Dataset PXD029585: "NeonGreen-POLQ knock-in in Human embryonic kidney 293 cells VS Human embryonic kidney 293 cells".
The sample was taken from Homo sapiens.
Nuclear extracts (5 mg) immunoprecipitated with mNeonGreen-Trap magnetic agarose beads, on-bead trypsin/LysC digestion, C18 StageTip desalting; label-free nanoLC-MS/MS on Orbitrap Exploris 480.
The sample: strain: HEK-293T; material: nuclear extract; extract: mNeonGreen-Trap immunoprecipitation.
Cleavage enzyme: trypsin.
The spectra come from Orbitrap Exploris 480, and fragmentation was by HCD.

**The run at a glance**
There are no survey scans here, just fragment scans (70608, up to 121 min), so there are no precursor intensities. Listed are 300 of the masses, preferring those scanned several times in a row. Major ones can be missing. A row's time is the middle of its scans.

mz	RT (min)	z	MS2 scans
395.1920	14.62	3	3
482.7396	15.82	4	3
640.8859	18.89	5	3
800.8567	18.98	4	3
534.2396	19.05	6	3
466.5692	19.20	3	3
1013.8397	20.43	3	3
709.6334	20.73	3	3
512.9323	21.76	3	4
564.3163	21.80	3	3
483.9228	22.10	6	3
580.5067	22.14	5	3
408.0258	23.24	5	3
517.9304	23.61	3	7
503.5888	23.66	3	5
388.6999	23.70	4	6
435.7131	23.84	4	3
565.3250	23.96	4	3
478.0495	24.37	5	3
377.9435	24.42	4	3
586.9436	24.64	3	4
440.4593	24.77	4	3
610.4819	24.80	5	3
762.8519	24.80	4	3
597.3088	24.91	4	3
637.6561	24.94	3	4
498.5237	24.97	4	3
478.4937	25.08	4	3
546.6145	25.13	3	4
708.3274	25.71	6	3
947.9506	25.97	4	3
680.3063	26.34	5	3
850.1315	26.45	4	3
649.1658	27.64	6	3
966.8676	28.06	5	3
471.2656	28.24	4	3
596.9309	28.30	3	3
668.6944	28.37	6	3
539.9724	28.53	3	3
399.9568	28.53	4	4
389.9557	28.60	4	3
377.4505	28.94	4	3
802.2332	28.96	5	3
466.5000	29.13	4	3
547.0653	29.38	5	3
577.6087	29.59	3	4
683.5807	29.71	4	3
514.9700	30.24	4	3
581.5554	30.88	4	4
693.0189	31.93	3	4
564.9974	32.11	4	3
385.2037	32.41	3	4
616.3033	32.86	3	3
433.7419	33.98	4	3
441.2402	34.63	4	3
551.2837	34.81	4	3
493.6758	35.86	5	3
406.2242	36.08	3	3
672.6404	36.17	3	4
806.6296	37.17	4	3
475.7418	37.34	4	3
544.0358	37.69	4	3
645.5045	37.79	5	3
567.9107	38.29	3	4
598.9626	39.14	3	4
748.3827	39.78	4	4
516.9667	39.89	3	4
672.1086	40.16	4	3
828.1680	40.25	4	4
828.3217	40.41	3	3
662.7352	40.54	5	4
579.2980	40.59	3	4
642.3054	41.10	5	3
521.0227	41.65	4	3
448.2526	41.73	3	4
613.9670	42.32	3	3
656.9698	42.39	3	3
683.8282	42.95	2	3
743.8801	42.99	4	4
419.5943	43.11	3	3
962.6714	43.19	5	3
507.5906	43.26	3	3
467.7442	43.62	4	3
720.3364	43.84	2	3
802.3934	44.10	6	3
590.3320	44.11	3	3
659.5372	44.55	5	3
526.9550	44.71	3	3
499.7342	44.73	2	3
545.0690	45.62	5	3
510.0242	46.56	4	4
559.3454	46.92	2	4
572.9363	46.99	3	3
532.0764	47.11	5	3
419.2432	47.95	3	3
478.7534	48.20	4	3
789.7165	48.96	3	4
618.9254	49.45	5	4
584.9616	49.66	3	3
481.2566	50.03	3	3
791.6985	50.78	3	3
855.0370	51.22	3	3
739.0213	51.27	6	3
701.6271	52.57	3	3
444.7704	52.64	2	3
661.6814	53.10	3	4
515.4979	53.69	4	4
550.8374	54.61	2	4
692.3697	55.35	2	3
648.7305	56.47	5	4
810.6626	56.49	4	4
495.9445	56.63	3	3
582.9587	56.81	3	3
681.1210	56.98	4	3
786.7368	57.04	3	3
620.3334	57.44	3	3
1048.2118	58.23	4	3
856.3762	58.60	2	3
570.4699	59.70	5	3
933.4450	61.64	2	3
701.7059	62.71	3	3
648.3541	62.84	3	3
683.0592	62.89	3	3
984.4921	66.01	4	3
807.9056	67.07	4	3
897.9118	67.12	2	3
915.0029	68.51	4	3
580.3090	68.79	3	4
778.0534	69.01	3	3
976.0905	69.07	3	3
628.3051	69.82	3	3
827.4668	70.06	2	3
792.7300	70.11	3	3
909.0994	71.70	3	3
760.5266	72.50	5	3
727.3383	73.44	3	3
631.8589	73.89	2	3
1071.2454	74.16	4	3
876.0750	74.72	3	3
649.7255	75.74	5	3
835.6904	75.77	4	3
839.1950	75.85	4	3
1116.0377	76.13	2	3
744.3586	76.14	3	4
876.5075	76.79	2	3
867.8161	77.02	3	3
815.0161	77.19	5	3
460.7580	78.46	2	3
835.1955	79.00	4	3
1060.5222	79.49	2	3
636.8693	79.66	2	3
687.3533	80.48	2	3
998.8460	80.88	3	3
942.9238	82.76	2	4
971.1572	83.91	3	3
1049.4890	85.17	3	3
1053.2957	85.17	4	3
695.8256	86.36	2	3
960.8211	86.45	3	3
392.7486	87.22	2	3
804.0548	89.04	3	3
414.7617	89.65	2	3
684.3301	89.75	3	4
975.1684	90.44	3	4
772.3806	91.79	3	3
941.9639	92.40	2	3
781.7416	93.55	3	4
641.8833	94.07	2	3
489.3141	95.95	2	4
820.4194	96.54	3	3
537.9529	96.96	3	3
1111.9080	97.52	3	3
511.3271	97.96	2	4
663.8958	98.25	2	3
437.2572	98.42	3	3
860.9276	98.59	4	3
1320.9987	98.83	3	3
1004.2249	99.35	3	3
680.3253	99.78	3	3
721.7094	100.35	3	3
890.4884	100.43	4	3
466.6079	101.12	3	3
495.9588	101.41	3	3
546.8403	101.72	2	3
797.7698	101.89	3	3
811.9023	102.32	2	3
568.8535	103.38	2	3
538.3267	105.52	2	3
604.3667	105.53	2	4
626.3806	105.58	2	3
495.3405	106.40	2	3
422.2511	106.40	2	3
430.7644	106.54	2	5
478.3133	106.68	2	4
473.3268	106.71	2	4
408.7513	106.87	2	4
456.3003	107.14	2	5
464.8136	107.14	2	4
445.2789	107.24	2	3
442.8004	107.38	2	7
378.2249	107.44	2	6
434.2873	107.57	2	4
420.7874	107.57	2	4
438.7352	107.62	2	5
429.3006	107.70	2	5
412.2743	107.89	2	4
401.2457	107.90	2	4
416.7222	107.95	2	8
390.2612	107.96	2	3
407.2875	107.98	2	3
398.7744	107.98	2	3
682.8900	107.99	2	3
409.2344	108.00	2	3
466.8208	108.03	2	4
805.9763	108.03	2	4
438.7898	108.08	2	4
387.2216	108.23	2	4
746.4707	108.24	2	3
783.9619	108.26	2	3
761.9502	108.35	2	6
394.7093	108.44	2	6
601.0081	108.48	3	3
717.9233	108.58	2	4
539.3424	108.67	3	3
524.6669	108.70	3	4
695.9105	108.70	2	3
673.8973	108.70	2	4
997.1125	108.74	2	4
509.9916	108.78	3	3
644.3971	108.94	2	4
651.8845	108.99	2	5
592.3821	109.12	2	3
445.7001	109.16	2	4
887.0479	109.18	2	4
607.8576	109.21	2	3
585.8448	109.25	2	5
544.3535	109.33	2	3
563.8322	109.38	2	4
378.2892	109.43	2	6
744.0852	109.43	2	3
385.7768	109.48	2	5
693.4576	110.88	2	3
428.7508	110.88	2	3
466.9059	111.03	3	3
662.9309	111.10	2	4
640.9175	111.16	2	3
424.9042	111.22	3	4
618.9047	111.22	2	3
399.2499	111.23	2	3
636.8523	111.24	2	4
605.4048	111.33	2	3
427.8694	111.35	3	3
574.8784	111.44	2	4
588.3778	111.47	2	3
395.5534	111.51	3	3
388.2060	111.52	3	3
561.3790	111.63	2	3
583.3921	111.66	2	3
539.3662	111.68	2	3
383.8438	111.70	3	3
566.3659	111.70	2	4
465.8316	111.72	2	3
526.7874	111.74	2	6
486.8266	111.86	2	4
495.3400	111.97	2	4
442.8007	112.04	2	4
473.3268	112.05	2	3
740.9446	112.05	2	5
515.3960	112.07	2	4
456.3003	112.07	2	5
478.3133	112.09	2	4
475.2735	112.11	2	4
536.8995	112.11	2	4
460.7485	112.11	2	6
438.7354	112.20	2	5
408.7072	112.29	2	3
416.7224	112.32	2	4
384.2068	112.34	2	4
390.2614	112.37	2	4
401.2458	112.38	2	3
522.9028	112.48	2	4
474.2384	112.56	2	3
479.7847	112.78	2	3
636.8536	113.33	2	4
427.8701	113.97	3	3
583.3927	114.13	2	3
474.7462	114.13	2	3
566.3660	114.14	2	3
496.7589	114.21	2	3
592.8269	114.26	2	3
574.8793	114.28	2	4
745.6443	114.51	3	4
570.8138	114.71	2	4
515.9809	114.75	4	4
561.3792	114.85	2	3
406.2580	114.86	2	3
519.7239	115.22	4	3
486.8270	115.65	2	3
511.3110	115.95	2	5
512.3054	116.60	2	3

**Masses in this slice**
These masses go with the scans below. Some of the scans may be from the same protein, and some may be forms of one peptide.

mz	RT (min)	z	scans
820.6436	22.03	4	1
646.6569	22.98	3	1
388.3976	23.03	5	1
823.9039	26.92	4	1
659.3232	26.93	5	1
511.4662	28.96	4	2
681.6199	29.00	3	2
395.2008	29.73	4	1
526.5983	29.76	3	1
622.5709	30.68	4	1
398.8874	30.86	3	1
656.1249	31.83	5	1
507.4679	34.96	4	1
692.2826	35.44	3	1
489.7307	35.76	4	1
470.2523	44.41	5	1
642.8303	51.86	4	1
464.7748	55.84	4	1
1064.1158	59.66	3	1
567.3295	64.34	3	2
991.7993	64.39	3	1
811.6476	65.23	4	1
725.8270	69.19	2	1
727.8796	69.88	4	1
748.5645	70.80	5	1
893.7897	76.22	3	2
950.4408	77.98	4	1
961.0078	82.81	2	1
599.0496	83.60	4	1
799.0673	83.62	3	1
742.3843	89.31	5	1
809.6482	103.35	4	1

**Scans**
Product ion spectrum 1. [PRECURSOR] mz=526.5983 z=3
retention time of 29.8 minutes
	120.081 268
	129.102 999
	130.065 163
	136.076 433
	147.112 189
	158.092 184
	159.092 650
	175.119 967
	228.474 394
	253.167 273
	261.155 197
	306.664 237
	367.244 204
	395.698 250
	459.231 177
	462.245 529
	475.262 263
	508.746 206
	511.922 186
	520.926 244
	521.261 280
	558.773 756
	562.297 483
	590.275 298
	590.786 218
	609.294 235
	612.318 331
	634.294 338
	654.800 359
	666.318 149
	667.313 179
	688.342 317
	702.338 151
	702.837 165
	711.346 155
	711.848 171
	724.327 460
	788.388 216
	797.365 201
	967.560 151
Assigned peaks:
- 175.119: y1
- 462.245: y3
- 634.294: y5
- 395.698: y6^2
- 508.746: y8^2
- 590.275: y9^2
- 654.800: y10^2
- 562.297: b4
- 788.388: b6
- 558.773: b9^2
- 609.294: b10^2
- 702.338: b11^2
- 158.092: y1-NH3
- 724.327: y11-NH3^2
- 253.167: b2-NH3
- 520.926: precursor-NH3^3
- 136.076: Y immonium
- 159.092: W immonium
- 521.261: precursor-NH3^3 iso1
- 702.837: b11^2 iso1
Assignment: IREYPERGDTWR - confident, 99%

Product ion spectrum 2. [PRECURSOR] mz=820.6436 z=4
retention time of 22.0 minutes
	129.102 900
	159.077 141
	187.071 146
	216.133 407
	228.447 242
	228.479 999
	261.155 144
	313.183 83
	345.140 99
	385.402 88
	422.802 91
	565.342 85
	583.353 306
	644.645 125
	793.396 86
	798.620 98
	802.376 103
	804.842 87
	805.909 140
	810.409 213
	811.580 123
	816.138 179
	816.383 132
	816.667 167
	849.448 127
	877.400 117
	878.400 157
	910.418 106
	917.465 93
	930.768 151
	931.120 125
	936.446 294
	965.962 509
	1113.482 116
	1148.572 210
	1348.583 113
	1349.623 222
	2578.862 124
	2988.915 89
Assigned peaks:
- 261.155: y2
- 583.353: y5
- 849.448: y7
- 1148.572: y10
- 965.962: y19^2
- 936.446: y28^3
- 187.071: b2
- 345.140: b4
- 1349.623: b14
- 910.418: b20^2
- 129.102: y1-H2O
- 159.077: a2
- 816.138: precursor-H2O^4
- 816.383: precursor-NH3^4
Assignment: DAASKPSGEGSFSKPGDGGSPSKPSDHEPPKNK - fairly confident, 90%

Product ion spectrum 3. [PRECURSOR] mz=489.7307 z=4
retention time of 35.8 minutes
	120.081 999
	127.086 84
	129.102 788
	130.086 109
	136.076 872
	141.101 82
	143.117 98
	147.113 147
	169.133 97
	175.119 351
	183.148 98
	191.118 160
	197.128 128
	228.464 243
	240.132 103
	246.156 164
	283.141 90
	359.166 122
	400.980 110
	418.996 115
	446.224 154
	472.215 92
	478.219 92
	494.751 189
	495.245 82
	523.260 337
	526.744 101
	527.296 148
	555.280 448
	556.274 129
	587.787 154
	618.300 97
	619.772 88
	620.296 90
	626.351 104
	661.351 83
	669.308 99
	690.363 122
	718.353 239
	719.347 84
Assigned peaks:
- 175.119: y1
- 478.219: y8^2
- 526.744: y9^2
- 619.772: y11^2
- 359.166: b3
- 555.280: b5
- 718.353: b6
- 169.133: PV-CO internal
- 197.128: PV internal
- 120.081: F immonium
- 136.076: Y immonium
Assignment: SDRPVYEGPSM[Oxidation]FGGERR - fairly confident, 90%

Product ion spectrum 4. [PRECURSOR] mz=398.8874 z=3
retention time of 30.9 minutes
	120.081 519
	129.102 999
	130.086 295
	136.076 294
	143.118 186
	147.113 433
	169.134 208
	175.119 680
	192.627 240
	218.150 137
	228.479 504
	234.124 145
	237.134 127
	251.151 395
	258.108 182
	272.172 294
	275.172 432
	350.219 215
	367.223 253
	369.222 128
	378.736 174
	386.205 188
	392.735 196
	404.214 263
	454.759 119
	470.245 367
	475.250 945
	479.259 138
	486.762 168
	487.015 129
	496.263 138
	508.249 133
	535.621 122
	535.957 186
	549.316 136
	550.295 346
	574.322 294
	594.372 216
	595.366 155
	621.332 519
Assigned peaks:
- 147.113: y1
- 218.150: y2
- 275.172: y3
- 404.214: y4
- 475.250: y5
- 574.322: y6
- 251.151: b2
- 350.219: b3
- 479.259: b4
- 550.295: b5
- 621.332: b6
- 129.102: y1-H2O
- 130.086: y1-NH3
- 386.205: y4-H2O
- 258.108: AEG internal
Assignment: LHVEAAVAEGAK - confident, 99%

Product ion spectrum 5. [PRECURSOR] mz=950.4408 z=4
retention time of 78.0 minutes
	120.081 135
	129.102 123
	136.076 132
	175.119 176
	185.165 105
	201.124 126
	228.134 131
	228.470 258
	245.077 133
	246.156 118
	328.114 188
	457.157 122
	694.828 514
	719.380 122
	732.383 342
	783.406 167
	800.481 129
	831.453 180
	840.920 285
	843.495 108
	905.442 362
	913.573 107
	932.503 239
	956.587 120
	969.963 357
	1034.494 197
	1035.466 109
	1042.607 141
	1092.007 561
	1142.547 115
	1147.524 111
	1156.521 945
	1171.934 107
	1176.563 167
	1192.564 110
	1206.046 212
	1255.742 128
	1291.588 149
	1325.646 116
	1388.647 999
Assigned peaks:
- 175.119: y1
- 246.156: y2
- 732.383: y6
- 831.453: y7
- 932.503: y8
- 1176.563: y10
- 1291.588: y11
- 1388.647: y12
- 694.828: y12^2
- 800.481: b7
- 913.573: b8
- 1042.607: b9
- 719.380: b12^2
- 783.406: b13^2
- 840.920: b14^2
- 905.442: b15^2
- 969.963: b16^2
- 1034.494: b17^2
- 1092.007: b18^2
- 1156.521: b19^2
- 1206.046: b20^2
- 1147.524: b29^3
- 201.124: TV internal
- 245.077: DE internal
- 328.114: PDD internal
- 457.157: PDDE internal
- 120.081: F immonium
Assignment: RAFLQAILEHEEQDEEEDEVPDDETVNQMIAR - confident, 99%

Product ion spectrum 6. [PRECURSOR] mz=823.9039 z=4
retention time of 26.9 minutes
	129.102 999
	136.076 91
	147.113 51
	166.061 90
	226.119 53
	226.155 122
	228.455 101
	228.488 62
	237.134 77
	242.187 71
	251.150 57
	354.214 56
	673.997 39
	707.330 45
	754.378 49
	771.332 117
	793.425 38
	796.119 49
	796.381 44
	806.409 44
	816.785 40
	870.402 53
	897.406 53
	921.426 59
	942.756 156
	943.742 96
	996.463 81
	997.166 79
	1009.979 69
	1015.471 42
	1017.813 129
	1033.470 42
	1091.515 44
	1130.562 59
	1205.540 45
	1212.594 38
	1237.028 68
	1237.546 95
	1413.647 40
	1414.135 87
Assigned peaks:
- 147.113: y1
- 771.332: y6
- 870.402: y7
- 1033.470: y8
- 1237.028: y21^2
- 1413.647: y24^2
- 942.756: y24^3
- 1017.813: y26^3
- 242.187: b2
- 1130.562: b20^2
- 129.102: y1-H2O
- 806.409: y7-CH4SO
- 1015.471: y8-H2O
- 354.214: KPQ internal
- 136.076: Y immonium
Assignment: IKPKPQKPTHEQREADSSSDYVNM[Oxidation]DFTK - fairly confident, 90%

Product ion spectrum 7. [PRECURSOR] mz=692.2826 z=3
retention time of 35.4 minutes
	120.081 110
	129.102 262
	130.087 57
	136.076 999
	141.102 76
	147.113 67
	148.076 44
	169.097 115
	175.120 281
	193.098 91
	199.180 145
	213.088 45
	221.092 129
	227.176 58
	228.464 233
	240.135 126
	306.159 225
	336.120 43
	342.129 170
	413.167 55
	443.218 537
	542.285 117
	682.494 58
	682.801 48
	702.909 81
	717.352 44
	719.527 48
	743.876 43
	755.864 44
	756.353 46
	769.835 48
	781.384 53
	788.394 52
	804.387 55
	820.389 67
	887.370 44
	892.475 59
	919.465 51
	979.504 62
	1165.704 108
Assigned peaks:
- 175.120: y1
- 306.159: y2
- 443.218: y3
- 542.285: y4
- 887.370: y7
- 769.835: y13^2
- 221.092: b2
- 336.120: b3
- 193.098: a2
- 120.081: F immonium
- 136.076: Y immonium
Assignment: YGDGGSSFQSTTGHC[Trioxidation]VHMR - doubtful, 35%

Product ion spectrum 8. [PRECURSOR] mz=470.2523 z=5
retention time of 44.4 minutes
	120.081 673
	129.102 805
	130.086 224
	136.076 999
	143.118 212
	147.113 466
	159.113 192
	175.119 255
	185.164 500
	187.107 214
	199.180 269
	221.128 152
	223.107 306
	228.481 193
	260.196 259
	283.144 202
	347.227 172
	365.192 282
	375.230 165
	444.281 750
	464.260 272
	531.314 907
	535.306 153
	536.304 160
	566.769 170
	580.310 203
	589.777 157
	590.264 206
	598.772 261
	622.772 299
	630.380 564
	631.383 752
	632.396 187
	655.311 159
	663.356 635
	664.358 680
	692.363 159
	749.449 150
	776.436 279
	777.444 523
Assigned peaks:
- 147.113: y1
- 260.196: y2
- 535.306: b5
- 663.356: b7
- 776.436: b8
- 130.086: y1-NH3
- 531.314: y5-H2O
- 129.102: a2
- 136.076: Y immonium
Assignment: VGQHLGALDYLLPEEYTSTLK - fairly confident, 90%
Apparently also in the isolation window: LNHVAAGLVSPSLK (3+), giving y3 347.227, b3 365.192, y4 444.281, b4 464.260, y6 630.380

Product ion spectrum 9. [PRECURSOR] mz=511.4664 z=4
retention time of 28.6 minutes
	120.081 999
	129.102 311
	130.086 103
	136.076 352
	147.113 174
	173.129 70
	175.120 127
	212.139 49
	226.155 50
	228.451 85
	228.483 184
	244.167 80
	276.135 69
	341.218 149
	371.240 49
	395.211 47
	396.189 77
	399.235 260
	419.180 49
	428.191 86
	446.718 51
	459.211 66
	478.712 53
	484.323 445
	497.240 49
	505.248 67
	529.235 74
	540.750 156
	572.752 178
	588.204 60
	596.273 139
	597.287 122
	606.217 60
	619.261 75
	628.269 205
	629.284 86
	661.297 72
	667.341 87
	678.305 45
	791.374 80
Assigned peaks:
- 175.120: y1
- 459.211: y3
- 661.297: y5
- 428.191: y7^2
- 478.712: y8^2
- 529.235: y9^2
- 572.752: y10^2
- 791.374: y7-CH4SO
- 396.189: y7-CH4SO^2
- 497.240: y9-CH4SO^2
- 540.750: y10-CH4SO^2
- 628.269: y11-NH3^2
- 606.217: b7-H2O
- 276.135: FQ internal
- 120.081: F immonium
- 136.076: Y immonium
Assignment: YGDGGSSFQSTTGHCVHM[Oxidation]R - fairly confident, 90%

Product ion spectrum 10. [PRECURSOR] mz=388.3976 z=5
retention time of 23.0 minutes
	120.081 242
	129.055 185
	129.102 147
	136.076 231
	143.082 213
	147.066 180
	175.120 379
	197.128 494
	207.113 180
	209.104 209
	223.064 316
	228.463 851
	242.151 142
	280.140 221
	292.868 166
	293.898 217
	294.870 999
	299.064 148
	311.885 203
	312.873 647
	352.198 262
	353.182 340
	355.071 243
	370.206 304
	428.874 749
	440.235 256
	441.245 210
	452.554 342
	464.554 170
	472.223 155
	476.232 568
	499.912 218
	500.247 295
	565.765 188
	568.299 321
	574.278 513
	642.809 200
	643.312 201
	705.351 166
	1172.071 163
Assigned peaks:
- 175.120: y1
- 440.235: y3
- 568.299: y4
- 705.351: y5
- 353.182: y5^2
- 574.278: y8^2
- 642.809: y9^2
- 428.874: y9^3
- 452.554: y10^3
- 476.232: y11^3
- 499.912: y12^3
- 242.151: b2
- 370.206: b3
- 441.245: b4
- 500.247: b13^3
- 565.765: y8-NH3^2
- 352.198: b3-H2O
- 143.082: AA internal
- 209.104: AH internal
- 280.140: AAH internal
- 643.312: y9^2 iso1
Assignment: QLQAAAAHWQQHQQHR - confident, 99%

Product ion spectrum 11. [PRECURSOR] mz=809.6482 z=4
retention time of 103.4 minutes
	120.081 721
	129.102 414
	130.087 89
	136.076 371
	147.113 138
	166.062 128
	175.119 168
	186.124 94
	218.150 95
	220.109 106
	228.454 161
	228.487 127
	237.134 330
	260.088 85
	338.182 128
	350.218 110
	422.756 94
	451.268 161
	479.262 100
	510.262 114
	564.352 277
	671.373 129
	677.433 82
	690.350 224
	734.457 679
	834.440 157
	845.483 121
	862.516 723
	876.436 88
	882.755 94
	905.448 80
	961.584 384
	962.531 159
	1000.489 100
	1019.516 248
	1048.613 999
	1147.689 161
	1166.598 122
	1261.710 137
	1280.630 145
Assigned peaks:
- 147.113: y1
- 218.150: y2
- 905.448: y9
- 1000.489: y29^3
- 237.134: b2
- 350.218: b3
- 479.262: b4
- 882.755: b25^3
- 129.102: y1-H2O
- 130.087: y1-NH3
- 120.081: F immonium
Assignment: VHIEIGPDGRVTGEADVEFATHEDAVAAMAK - tentative, 60%
Apparently also in the isolation window: SDGIKGLYQGFNVSVQGIIIYR (3+), giving y1 175.119, b3 260.088, y2 338.182, y3 451.268, y4 564.352, b7 671.373, y5 677.433, y6 734.457, b8 834.440, y7 862.516, y8 961.584, b10 1019.516, y9 1048.613, y10 1147.689, b12 1280.630

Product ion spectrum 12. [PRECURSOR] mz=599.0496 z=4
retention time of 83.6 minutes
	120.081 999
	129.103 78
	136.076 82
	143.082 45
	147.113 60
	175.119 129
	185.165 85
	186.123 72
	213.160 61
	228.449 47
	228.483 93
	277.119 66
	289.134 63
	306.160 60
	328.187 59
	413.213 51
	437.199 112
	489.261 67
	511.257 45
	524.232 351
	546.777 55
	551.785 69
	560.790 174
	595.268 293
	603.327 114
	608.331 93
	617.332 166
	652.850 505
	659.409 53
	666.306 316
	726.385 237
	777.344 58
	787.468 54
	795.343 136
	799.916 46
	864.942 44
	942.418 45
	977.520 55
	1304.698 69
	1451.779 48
Assigned peaks:
- 175.119: y1
- 306.160: y2
- 437.199: y3
- 524.232: y4
- 595.268: y5
- 666.306: y6
- 795.343: y7
- 942.418: y8
- 213.160: b2
- 328.187: b3
- 560.790: b10^2
- 617.332: b11^2
- 1304.698: b12
- 652.850: b12^2
- 1451.779: b13
- 726.385: b13^2
- 799.916: b14^2
- 289.134: y2-NH3
- 777.344: y7-H2O
- 551.785: b10-H2O^2
- 608.331: b11-H2O^2
- 185.165: a2
- 143.082: AA internal
- 277.119: FE internal
- 120.081: F immonium
Assignment: VLDPSHRDISLAFFEAASMMR - confident, 99%

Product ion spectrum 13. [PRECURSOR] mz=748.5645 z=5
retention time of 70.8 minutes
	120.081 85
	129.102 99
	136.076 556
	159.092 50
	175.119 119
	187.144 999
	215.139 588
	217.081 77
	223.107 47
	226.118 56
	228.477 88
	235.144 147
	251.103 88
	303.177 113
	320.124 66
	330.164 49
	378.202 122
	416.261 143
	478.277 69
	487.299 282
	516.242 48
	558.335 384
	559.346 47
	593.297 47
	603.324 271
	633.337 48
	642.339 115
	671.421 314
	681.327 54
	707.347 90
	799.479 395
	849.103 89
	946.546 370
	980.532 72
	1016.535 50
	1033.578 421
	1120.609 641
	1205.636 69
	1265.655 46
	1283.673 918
Assigned peaks:
- 175.119: y1
- 478.277: y4
- 593.297: y5
- 707.347: y6
- 235.144: a2
- 120.081: F immonium
- 136.076: Y immonium
- 159.092: W immonium
Assignment: YVEVFKSNSVEMDWVLKHTGPNSPDTANDGFVR - tentative, 60%
Apparently also in the isolation window: TIYSSFQLAALQR (2+), giving b2 215.139, y2 303.177, b3 378.202, y3 416.261, y4 487.299, y5 558.335, y6 671.421, y7 799.479, y8 946.546, y9 1033.578, y10 1120.609, y11 1283.673

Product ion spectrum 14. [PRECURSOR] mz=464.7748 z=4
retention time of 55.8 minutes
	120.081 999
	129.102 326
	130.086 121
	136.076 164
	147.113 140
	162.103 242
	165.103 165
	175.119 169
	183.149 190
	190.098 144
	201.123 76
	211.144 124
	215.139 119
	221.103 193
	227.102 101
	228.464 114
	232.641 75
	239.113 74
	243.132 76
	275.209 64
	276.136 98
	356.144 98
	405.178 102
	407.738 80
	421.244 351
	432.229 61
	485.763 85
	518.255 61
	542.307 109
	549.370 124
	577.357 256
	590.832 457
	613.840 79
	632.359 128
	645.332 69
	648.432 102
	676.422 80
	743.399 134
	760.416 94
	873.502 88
Assigned peaks:
- 175.119: y1
- 421.244: y7^2
- 485.763: y8^2
- 542.307: y9^2
- 590.832: y10^2
- 232.641: b4^2
- 577.357: b5
- 676.422: b6
- 648.432: a6
Assignment: RHLGLVPLEPGGWLRR - fairly confident, 90%

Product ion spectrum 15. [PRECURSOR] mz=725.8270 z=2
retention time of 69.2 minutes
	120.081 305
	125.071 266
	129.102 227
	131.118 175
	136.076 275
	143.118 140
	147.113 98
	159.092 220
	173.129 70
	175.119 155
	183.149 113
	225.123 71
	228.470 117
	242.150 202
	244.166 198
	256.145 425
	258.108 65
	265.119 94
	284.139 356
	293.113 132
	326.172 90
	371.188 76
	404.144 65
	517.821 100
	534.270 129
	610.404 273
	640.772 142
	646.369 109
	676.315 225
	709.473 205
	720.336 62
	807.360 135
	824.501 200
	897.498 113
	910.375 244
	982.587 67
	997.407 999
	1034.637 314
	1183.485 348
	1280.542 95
Assigned peaks:
- 175.119: y1
- 534.270: y4
- 720.336: y6
- 807.360: y7
- 910.375: y8
- 997.407: y9
- 1183.485: y10
- 1280.542: y11
- 640.772: y11^2
- 143.118: a2
- 159.092: W immonium
Assignment: GLPWSCSADEVMR - confident, 99%
Apparently also in the isolation window: IQEYEFTDDPIDVPRIPK (3+), giving y1 147.113, b2 242.150, y2 244.166, y5 610.404, y6 709.473, y7 824.501, y9 1034.637

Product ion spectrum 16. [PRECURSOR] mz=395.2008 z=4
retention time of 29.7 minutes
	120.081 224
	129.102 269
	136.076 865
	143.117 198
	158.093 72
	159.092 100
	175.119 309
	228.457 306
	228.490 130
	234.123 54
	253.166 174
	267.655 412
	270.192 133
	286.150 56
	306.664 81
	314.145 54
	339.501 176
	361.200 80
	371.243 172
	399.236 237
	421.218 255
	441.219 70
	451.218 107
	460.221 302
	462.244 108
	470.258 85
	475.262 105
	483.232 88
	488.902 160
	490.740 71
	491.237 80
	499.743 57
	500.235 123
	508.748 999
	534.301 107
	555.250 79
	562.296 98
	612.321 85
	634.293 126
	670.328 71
The same neutral mass as scan 1, at another charge and at about the same time. The peaks in common include that scan's b4, y1, y3, y5 and y8^2.
Assigned peaks:
- 175.119: y1
- 361.200: y2
- 462.244: y3
- 634.293: y5
- 460.221: y7^2
- 508.748: y8^2
- 339.501: y8^3
- 488.902: y11^3
- 270.192: b2
- 399.236: b3
- 562.296: b4
- 158.093: y1-NH3
- 451.218: y7-H2O^2
- 499.743: y8-H2O^2
- 500.235: y8-NH3^2
- 253.166: b2-NH3
- 371.243: a3
- 534.301: a4
- 286.150: RE internal
- 555.250: PERGD internal
- 136.076: Y immonium
- 159.092: W immonium
Assignment: IREYPERGDTWR - confident, 99%

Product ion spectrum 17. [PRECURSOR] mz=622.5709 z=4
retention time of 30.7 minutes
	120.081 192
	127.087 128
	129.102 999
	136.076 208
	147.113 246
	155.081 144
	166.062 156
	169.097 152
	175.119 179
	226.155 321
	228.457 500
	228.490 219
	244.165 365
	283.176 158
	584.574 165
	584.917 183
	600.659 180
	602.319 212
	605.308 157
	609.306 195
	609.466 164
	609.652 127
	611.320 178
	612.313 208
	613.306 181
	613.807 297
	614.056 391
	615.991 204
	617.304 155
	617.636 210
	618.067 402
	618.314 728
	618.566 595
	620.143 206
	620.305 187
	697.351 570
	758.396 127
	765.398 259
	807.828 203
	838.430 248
Assigned peaks:
- 147.113: y1
- 244.165: y2
- 765.398: y6
- 613.306: y10^2
- 697.351: y12^2
- 838.430: y15^2
- 129.102: y1-H2O
- 226.155: y2-H2O
- 618.067: precursor-H2O^4
- 618.314: precursor-NH3^4
- 283.176: KGP internal
- 120.081: F immonium
- 618.566: precursor-NH3^4 iso1
Assignment: QSGPQWKGPKPAFGQQHQQQPK - fairly confident, 90%

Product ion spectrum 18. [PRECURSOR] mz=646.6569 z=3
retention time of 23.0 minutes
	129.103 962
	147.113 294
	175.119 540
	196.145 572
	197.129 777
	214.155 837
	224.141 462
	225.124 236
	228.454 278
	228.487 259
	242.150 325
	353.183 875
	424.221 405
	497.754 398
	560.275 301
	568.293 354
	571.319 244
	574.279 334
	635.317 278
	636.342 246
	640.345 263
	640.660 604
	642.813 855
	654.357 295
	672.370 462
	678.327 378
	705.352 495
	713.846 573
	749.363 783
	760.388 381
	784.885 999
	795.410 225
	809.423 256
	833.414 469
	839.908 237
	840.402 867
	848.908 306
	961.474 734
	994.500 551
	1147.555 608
The same neutral mass as scan 10, in a different charge state and at about the same time. The peaks in common include that scan's b2, y1, y4, y5, y5^2, y8^2 and y9^2.
Assigned peaks:
- 175.119: y1
- 568.293: y4
- 705.352: y5
- 353.183: y5^2
- 833.414: y6
- 961.474: y7
- 1147.555: y8
- 574.279: y8^2
- 642.813: y9^2
- 678.327: y10^2
- 713.846: y11^2
- 749.363: y12^2
- 784.885: y13^2
- 848.908: y14^2
- 242.150: b2
- 654.357: b7
- 840.402: y14-NH3^2
- 224.141: b2-H2O
- 225.124: b2-NH3
- 424.221: b4-NH3
- 636.342: b7-H2O
- 214.155: a2
- 640.660: precursor-H2O^3
Assignment: QLQAAAAHWQQHQQHR - confident, 99%

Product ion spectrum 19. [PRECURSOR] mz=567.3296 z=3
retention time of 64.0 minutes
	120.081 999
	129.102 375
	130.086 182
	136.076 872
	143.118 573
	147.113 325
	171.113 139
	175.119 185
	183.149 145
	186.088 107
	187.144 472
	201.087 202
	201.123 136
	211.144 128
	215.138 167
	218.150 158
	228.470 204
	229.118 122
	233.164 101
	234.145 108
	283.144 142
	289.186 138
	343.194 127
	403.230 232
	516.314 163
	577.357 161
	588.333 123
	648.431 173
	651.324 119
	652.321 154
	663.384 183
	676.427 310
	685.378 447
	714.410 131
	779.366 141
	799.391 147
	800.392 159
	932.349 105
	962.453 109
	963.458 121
Relative to scan 14, this peptide measures about 156.10 Da lighter. Recurring here: scan 14's b5, b6 and y1. Moved by the same mass, divided by the ion's charge: scan 14's y7^2 to 343.194 (y6^2 here).
Assigned peaks:
- 175.119: y1
- 588.333: y5
- 685.378: y6
- 343.194: y6^2
- 577.357: b5
- 289.186: b5^2
- 676.427: b6
- 648.431: a6
Assignment: RHLGLVPLEPGGWLR - fairly confident, 90%

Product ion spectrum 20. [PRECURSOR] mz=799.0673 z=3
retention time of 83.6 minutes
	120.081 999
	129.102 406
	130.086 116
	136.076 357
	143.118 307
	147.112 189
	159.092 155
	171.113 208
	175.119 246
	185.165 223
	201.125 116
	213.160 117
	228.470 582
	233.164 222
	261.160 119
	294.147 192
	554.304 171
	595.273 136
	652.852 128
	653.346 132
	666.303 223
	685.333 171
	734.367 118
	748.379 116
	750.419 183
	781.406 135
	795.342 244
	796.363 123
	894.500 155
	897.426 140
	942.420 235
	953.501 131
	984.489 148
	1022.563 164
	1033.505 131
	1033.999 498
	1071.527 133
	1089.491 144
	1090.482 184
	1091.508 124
Assigned peaks:
- 175.119: y1
- 595.273: y5
- 666.303: y6
- 795.342: y7
- 942.420: y8
- 1089.491: y9
- 1033.505: y18^2
- 213.160: b2
- 652.852: b12^2
- 185.165: a2
- 120.081: F immonium
- 1033.999: y18^2 iso1
Assignment: VLDPSHRDISLAFFEAASMMR selected as M+2 - fairly confident, 90%

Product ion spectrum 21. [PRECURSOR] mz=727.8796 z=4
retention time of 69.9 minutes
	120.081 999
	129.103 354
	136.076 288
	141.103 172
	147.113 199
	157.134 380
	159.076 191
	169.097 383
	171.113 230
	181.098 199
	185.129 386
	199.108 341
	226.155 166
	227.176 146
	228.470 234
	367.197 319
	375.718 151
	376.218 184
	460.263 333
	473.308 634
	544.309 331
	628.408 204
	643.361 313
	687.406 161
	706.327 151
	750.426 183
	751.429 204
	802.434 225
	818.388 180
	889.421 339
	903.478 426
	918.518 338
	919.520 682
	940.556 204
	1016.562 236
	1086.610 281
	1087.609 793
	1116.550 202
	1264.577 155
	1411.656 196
Assigned peaks:
- 147.113: y1
- 473.308: y4
- 687.406: y6
- 802.434: y7
- 903.478: y8
- 1016.562: y9
- 185.129: b2
- 1411.656: b13
- 706.327: b13^2
- 129.103: y1-H2O
- 157.134: a2
- 120.081: F immonium
- 136.076: Y immonium
Assignment: IAFGGETDEATRYIAPTVLTDVDPKTK - fairly confident, 90%

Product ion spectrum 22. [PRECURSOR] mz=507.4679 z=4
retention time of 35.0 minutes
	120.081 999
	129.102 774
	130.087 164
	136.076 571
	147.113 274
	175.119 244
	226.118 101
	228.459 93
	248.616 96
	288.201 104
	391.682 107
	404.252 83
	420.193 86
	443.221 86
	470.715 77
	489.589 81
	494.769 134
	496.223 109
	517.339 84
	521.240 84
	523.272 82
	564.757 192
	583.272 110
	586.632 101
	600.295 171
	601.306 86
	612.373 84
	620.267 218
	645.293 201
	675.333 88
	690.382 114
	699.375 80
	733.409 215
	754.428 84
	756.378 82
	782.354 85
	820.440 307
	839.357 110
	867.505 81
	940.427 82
Compared with scan 9, the neutral mass is about 15.99 Da lighter. The peaks in common include that scan's y1. Shifted by that mass, divided by the ion's charge: that scan's y3 to 443.221, y5 to 645.293, y7^2 to 420.193, y8^2 to 470.715, y9^2 to 521.240.
Assigned peaks:
- 175.119: y1
- 443.221: y3
- 645.293: y5
- 782.354: y6
- 391.682: y6^2
- 420.193: y7^2
- 940.427: y8
- 470.715: y8^2
- 521.240: y9^2
- 564.757: y10^2
- 620.267: y11-NH3^2
- 120.081: F immonium
- 136.076: Y immonium
Assignment: YGDGGSSFQSTTGHCVHMR - fairly confident, 90%
Apparently also in the isolation window: DKLDQVSSEIKEK (3+), giving y1 147.113, y3 404.252, y4 517.339, b5 600.295, y6 733.409, y7 820.440

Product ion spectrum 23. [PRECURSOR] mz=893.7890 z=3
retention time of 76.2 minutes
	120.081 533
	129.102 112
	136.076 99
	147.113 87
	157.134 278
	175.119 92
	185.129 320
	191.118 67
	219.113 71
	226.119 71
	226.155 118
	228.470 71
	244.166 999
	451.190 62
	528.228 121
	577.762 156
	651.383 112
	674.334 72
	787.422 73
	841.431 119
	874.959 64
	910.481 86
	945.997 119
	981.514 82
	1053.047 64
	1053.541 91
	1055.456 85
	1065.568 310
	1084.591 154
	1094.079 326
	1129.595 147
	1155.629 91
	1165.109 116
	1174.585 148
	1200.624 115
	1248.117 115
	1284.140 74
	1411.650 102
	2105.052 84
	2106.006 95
Relative to scan 21, the neutral mass is about 229.14 Da lighter. The peaks in common include scan 21's b2, b13 and y1. Moved by the same mass: scan 21's y4 to 244.166 (y2 here), y8 to 674.334 (y6 here), y9 to 787.422 (y7 here).
Assigned peaks:
- 147.113: y1
- 244.166: y2
- 674.334: y6
- 787.422: y7
- 1084.591: y10
- 1155.629: y11
- 1053.047: y19^2
- 1174.585: y22^2
- 1248.117: y23^2
- 185.129: b2
- 1411.650: b13
- 129.102: y1-H2O
- 226.155: y2-H2O
- 157.134: a2
- 191.118: AF-CO internal
- 219.113: AF internal
- 120.081: F immonium
- 136.076: Y immonium
- 1053.541: y19^2 iso1
Assignment: IAFGGETDEATRYIAPTVLTDVDPK - fairly confident, 90%

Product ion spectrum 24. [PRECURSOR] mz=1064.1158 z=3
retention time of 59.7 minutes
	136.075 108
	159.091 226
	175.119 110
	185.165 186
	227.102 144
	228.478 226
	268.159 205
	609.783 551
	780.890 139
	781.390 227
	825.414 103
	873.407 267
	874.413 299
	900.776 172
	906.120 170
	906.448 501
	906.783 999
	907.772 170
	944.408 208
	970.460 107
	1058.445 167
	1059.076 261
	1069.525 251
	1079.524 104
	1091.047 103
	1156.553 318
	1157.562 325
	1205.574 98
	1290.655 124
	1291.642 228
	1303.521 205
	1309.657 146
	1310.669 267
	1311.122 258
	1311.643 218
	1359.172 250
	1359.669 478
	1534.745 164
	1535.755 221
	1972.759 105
Assigned peaks:
- 175.119: y1
- 268.159: y4^2
- 609.783: y11^2
- 944.408: y17^2
- 1303.521: b13
- 1972.759: b19
- 1058.445: precursor-NH3^3
- 136.075: Y immonium
Assignment: R[Methyl]GAYGGGYGGYDDYGGYNDGYGFGSDRFGR - doubtful, 25%; or RGAYGGGYGGYD[Methyl]DYGGYNDGYGFGSDRFGR - doubtful, 5%; or RGAYGGGYGGYDD[Methyl]YGGYNDGYGFGSDRFGR - doubtful, 5%
Localization is not certain.

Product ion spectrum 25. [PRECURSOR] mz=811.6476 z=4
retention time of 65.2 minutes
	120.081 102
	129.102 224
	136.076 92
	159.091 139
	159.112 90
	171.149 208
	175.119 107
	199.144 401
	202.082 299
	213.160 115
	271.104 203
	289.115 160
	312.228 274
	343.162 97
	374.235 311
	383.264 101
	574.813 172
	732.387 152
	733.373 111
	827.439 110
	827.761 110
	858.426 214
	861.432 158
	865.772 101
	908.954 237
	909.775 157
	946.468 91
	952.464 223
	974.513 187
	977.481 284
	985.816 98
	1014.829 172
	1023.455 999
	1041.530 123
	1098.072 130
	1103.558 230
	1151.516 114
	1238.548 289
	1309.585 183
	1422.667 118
Assigned peaks:
- 175.119: y1
- 374.235: y6^2
- 574.813: y10^2
- 858.426: y16^2
- 908.954: y17^2
- 977.481: y18^2
- 1041.530: y19^2
- 1098.072: y20^2
- 732.387: y20^3
- 827.439: y22^3
- 865.772: y23^3
- 952.464: y25^3
- 202.082: b2
- 289.115: b3
- 271.104: b3-H2O
- 120.081: F immonium
- 159.091: W immonium
Assignment: SNSVEMDWVLKHTGPNSPDTANDGFVRLR selected as M+1 - fairly confident, 90%

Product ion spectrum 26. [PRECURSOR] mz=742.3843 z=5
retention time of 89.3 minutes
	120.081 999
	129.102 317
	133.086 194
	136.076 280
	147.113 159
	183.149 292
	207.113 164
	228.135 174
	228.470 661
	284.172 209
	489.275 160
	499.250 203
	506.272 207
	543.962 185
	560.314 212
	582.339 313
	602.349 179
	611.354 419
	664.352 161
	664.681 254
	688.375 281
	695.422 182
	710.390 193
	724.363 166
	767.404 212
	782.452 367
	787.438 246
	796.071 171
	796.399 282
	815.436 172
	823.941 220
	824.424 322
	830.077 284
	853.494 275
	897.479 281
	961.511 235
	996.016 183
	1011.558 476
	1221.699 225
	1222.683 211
Assigned peaks:
- 147.113: y1
- 284.172: y2
- 582.339: y5
- 695.422: y6
- 782.452: y7
- 853.494: y8
- 1011.558: y10
- 1221.699: y12
- 611.354: y12^2
- 228.135: b2
- 767.404: b13^2
- 823.941: b14^2
- 897.479: b15^2
- 961.511: b16^2
- 796.071: b20^3
- 129.102: y1-H2O
- 602.349: y12-H2O^2
- 710.390: y14-H2O^2
- 724.363: b6-NH3
- 815.436: b14-NH3^2
- 996.016: b17-H2O^2
- 120.081: F immonium
- 796.399: b20^3 iso1
Assignment: QVIREDLGKEIHDLFQSFDDTPLGTASLAQVHK - fairly confident, 90%

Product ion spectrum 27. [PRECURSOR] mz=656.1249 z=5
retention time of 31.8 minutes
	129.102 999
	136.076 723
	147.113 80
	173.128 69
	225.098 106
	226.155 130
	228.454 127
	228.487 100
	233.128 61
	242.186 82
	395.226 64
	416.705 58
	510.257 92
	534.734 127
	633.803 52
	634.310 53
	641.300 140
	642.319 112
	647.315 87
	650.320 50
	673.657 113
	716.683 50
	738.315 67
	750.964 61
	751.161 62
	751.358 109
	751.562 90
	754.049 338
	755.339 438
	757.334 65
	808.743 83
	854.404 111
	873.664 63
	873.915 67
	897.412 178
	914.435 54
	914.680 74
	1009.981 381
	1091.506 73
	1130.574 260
Relative to scan 6, the neutral mass is about 16.00 Da lighter. The peaks in common include scan 6's b2, b20^2 and y1. Shifted by that mass: scan 6's y6 to 755.339, y7 to 854.404.
Assigned peaks:
- 147.113: y1
- 395.226: y3
- 510.257: y4
- 641.300: y5
- 755.339: y6
- 854.404: y7
- 242.186: b2
- 1130.574: b20^2
- 754.049: b20^3
- 129.102: y1-H2O
- 738.315: y6-NH3
- 136.076: Y immonium
Assignment: IKPKPQKPTHEQREADSSSDYVNMDFTK - fairly confident, 90%

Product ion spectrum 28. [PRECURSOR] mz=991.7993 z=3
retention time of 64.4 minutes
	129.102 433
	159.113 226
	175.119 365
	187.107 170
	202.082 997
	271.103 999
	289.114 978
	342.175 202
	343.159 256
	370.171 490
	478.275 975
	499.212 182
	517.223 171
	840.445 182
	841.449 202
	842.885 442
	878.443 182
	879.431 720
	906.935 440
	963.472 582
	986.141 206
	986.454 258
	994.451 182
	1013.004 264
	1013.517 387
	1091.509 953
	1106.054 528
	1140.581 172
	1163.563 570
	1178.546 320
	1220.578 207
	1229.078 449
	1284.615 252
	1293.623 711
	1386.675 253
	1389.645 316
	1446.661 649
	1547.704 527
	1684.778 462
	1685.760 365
Assigned peaks:
- 175.119: y1
- 478.275: y4
- 879.431: y8
- 994.451: y9
- 1091.509: y10
- 1178.546: y11
- 1389.645: y13
- 1446.661: y14
- 1547.704: y15
- 1684.778: y16
- 842.885: y16^2
- 906.935: y17^2
- 963.472: y18^2
- 1013.004: y19^2
- 1106.054: y20^2
- 1163.563: y21^2
- 1229.078: y22^2
- 1293.623: y23^2
- 1386.675: y25^2
- 202.082: b2
- 289.114: b3
- 517.223: b5
- 1220.578: y22-NH3^2
- 1284.615: y23-H2O^2
- 271.103: b3-H2O
- 370.171: b4-H2O
- 499.212: b5-H2O
- 159.113: SV-CO internal
- 187.107: SV internal
Assignment: SNSVEMDWVLKHTGPNSPDTANDGFVR - confident, 99%

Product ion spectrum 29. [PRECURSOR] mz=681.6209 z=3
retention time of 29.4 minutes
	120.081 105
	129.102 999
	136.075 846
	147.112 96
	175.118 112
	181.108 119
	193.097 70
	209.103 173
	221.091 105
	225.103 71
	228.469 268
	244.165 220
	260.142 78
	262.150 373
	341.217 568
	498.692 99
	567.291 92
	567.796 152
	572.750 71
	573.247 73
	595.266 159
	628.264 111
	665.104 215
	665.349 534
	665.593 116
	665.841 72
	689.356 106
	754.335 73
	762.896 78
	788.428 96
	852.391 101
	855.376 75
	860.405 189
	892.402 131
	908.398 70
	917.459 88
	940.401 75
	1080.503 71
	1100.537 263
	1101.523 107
Assigned peaks:
- 175.118: y1
- 855.376: y7
- 572.750: y10^2
- 940.401: y18^2
- 221.091: b2
- 1080.503: y10-CH4SO
- 628.264: y11-NH3^2
- 908.398: y18-CH4SO^2
- 193.097: a2
- 120.081: F immonium
- 136.075: Y immonium
- 573.247: y10^2 iso1
Assignment: YGDGGSSFQSTTGHCVHM[Oxidation]R - fairly confident, 90%

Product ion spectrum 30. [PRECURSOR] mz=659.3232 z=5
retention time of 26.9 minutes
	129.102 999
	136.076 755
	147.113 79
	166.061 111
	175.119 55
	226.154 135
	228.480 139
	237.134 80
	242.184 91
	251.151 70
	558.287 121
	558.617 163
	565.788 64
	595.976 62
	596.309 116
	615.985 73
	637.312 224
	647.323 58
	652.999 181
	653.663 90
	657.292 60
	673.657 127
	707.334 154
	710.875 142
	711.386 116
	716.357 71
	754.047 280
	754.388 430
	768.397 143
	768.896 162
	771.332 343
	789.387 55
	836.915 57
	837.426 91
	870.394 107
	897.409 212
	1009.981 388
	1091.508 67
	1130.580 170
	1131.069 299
The same neutral mass as scan 6, at another charge and at about the same time. The peaks in common include scan 6's b2, b20^2, y1, y6 and y7.
Assigned peaks:
- 147.113: y1
- 657.292: y5
- 771.332: y6
- 870.394: y7
- 242.184: b2
- 1130.580: b20^2
- 754.047: b20^3
- 129.102: y1-H2O
- 707.334: y6-CH4SO
- 136.076: Y immonium
- 754.388: b20^3 iso1
Assignment: IKPKPQKPTHEQREADSSSDYVNM[Oxidation]DFTK - tentative, 60%

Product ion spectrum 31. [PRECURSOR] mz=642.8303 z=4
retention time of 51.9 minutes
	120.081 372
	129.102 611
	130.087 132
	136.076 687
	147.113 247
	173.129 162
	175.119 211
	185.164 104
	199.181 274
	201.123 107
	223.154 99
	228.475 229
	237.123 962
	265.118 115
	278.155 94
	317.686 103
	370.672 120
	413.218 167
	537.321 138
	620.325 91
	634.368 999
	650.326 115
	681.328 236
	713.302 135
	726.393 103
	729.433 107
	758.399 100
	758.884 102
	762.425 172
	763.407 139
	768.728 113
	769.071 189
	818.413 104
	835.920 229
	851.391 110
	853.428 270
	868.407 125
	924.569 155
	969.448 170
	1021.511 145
Assigned peaks:
- 175.119: y1
- 537.321: y5
- 634.368: y6
- 317.686: y6^2
- 762.425: y7
- 726.393: y14^2
- 768.728: y21^3
- 265.118: b2
- 237.123: a2
- 173.129: SL-CO internal
- 201.123: SL internal
- 650.326: PSLSHQ internal
- 136.076: Y immonium
Assignment: TYPEERMPLPAPSLSHQPPPAPR - fairly confident, 90%

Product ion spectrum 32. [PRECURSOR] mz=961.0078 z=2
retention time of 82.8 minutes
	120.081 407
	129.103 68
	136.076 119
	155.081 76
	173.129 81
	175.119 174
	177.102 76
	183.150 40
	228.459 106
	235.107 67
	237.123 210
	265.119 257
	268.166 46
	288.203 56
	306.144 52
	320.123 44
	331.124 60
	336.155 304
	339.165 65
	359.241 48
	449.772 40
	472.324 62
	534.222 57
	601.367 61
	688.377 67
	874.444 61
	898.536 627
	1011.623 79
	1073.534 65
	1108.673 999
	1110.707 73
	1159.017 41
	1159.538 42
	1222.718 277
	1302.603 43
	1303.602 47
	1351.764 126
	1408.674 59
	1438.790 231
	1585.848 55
Assigned peaks:
- 175.119: y1
- 288.203: y2
- 359.241: y3
- 472.324: y4
- 601.367: y5
- 898.536: y8
- 449.772: y8^2
- 1011.623: y9
- 1108.673: y10
- 1222.718: y11
- 1351.764: y12
- 1438.790: y13
- 1585.848: y14
- 265.119: b2
- 336.155: b3
- 237.123: a2
- 235.107: YA internal
- 306.144: AFS internal
- 331.124: SEN internal
- 120.081: F immonium
- 136.076: Y immonium
Assignment: TYAFSENPLPTVEIAIR - confident, 99%

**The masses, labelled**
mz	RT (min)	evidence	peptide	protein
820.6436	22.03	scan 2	DAASKPSGEGSFSKPGDGGSPSKPSDHEPPKNK	IRS4
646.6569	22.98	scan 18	QLQAAAAHWQQHQQHR	YLPM1
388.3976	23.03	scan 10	QLQAAAAHWQQHQQHR	YLPM1
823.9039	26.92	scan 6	IKPKPQKPTHEQREADSSSDYVNM[Oxidation]DFTK	IRS4
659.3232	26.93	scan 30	IKPKPQKPTHEQREADSSSDYVNM[Oxidation]DFTK (uncertain)	IRS4, if the peptide is right
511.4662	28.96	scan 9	YGDGGSSFQSTTGHCVHM[Oxidation]R	HNRNPH2
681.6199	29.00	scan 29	YGDGGSSFQSTTGHCVHM[Oxidation]R	HNRNPH2
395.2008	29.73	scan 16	IREYPERGDTWR	YLPM1
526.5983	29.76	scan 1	IREYPERGDTWR	YLPM1
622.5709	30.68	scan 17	QSGPQWKGPKPAFGQQHQQQPK	YLPM1
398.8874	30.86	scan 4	LHVEAAVAEGAK	PKN3
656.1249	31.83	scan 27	IKPKPQKPTHEQREADSSSDYVNMDFTK	IRS4
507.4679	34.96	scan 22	YGDGGSSFQSTTGHCVHMR	HNRNPH2
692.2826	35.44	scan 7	YGDGGSSFQSTTGHC[Trioxidation]VHMR (only a guess)	HNRNPH2, if the peptide is right
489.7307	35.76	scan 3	SDRPVYEGPSM[Oxidation]FGGERR	YLPM1
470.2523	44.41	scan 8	VGQHLGALDYLLPEEYTSTLK	ADCK1
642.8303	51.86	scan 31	TYPEERMPLPAPSLSHQPPPAPR	YLPM1
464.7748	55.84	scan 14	RHLGLVPLEPGGWLRR	IRS4
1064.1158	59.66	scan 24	R[Methyl]GAYGGGYGGYDDYGGYNDGYGFGSDRFGR (only a guess)	HNRNPH2, if the peptide is right
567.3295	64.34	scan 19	RHLGLVPLEPGGWLR	IRS4
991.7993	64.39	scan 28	SNSVEMDWVLKHTGPNSPDTANDGFVR	HNRNPH2
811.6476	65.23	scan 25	SNSVEMDWVLKHTGPNSPDTANDGFVRLR selected as M+1	HNRNPH2
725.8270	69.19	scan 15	GLPWSCSADEVMR	HNRNPH2
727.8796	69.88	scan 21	IAFGGETDEATRYIAPTVLTDVDPKTK	ALDH3A2
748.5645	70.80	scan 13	YVEVFKSNSVEMDWVLKHTGPNSPDTANDGFVR (uncertain)	HNRNPH2, if the peptide is right
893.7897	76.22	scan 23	IAFGGETDEATRYIAPTVLTDVDPK	ALDH3A2
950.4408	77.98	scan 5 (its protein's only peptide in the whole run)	RAFLQAILEHEEQDEEEDEVPDDETVNQMIAR	SMARCA4 (rests on one peptide)
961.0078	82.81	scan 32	TYAFSENPLPTVEIAIR	SMARCB1
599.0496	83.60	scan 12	VLDPSHRDISLAFFEAASMMR	JAK1
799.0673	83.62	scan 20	VLDPSHRDISLAFFEAASMMR selected as M+2	JAK1
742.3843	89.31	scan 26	QVIREDLGKEIHDLFQSFDDTPLGTASLAQVHK	ADCK1
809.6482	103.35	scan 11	VHIEIGPDGRVTGEADVEFATHEDAVAAMAK (uncertain)	HNRNPH2, if the peptide is right

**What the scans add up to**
- Scans 1, 3, 10, 16, 17, 18 and 31: 5 peptides of YLP motif-containing protein 1 (YLPM1, P49750). These scans cover residues 382-397, 832-853, 1373-1384 and 1770-1809 of its 2146 residues.
- Scans 2, 6, 14, 19 and 27: 4 peptides of Insulin receptor substrate 4 (IRS4, O14654). These scans cover residues 359-374, 853-885 and 901-928 of its 1257 residues. Scan 30 may belong here too.
- Scans 8 and 26: 2 peptides of AarF domain-containing protein kinase 1 (ADCK1, Q86TW2). These scans cover residues 103-123 and 139-171 of its 530 residues.
- Scans 9, 15, 22, 25, 28 and 29: 4 peptides of Heterogeneous nuclear ribonucleoprotein H2 (HNRNPH2, P55795). These scans cover residues 17-29, 88-116 and 276-294 of its 449 residues. Scans 7, 11, 13 and 24 may belong here too.
- Scans 21 and 23: 2 peptides of Aldehyde dehydrogenase family 3 member A2 (ALDH3A2, P51648). These scans cover residues 300-326 of its 485 residues.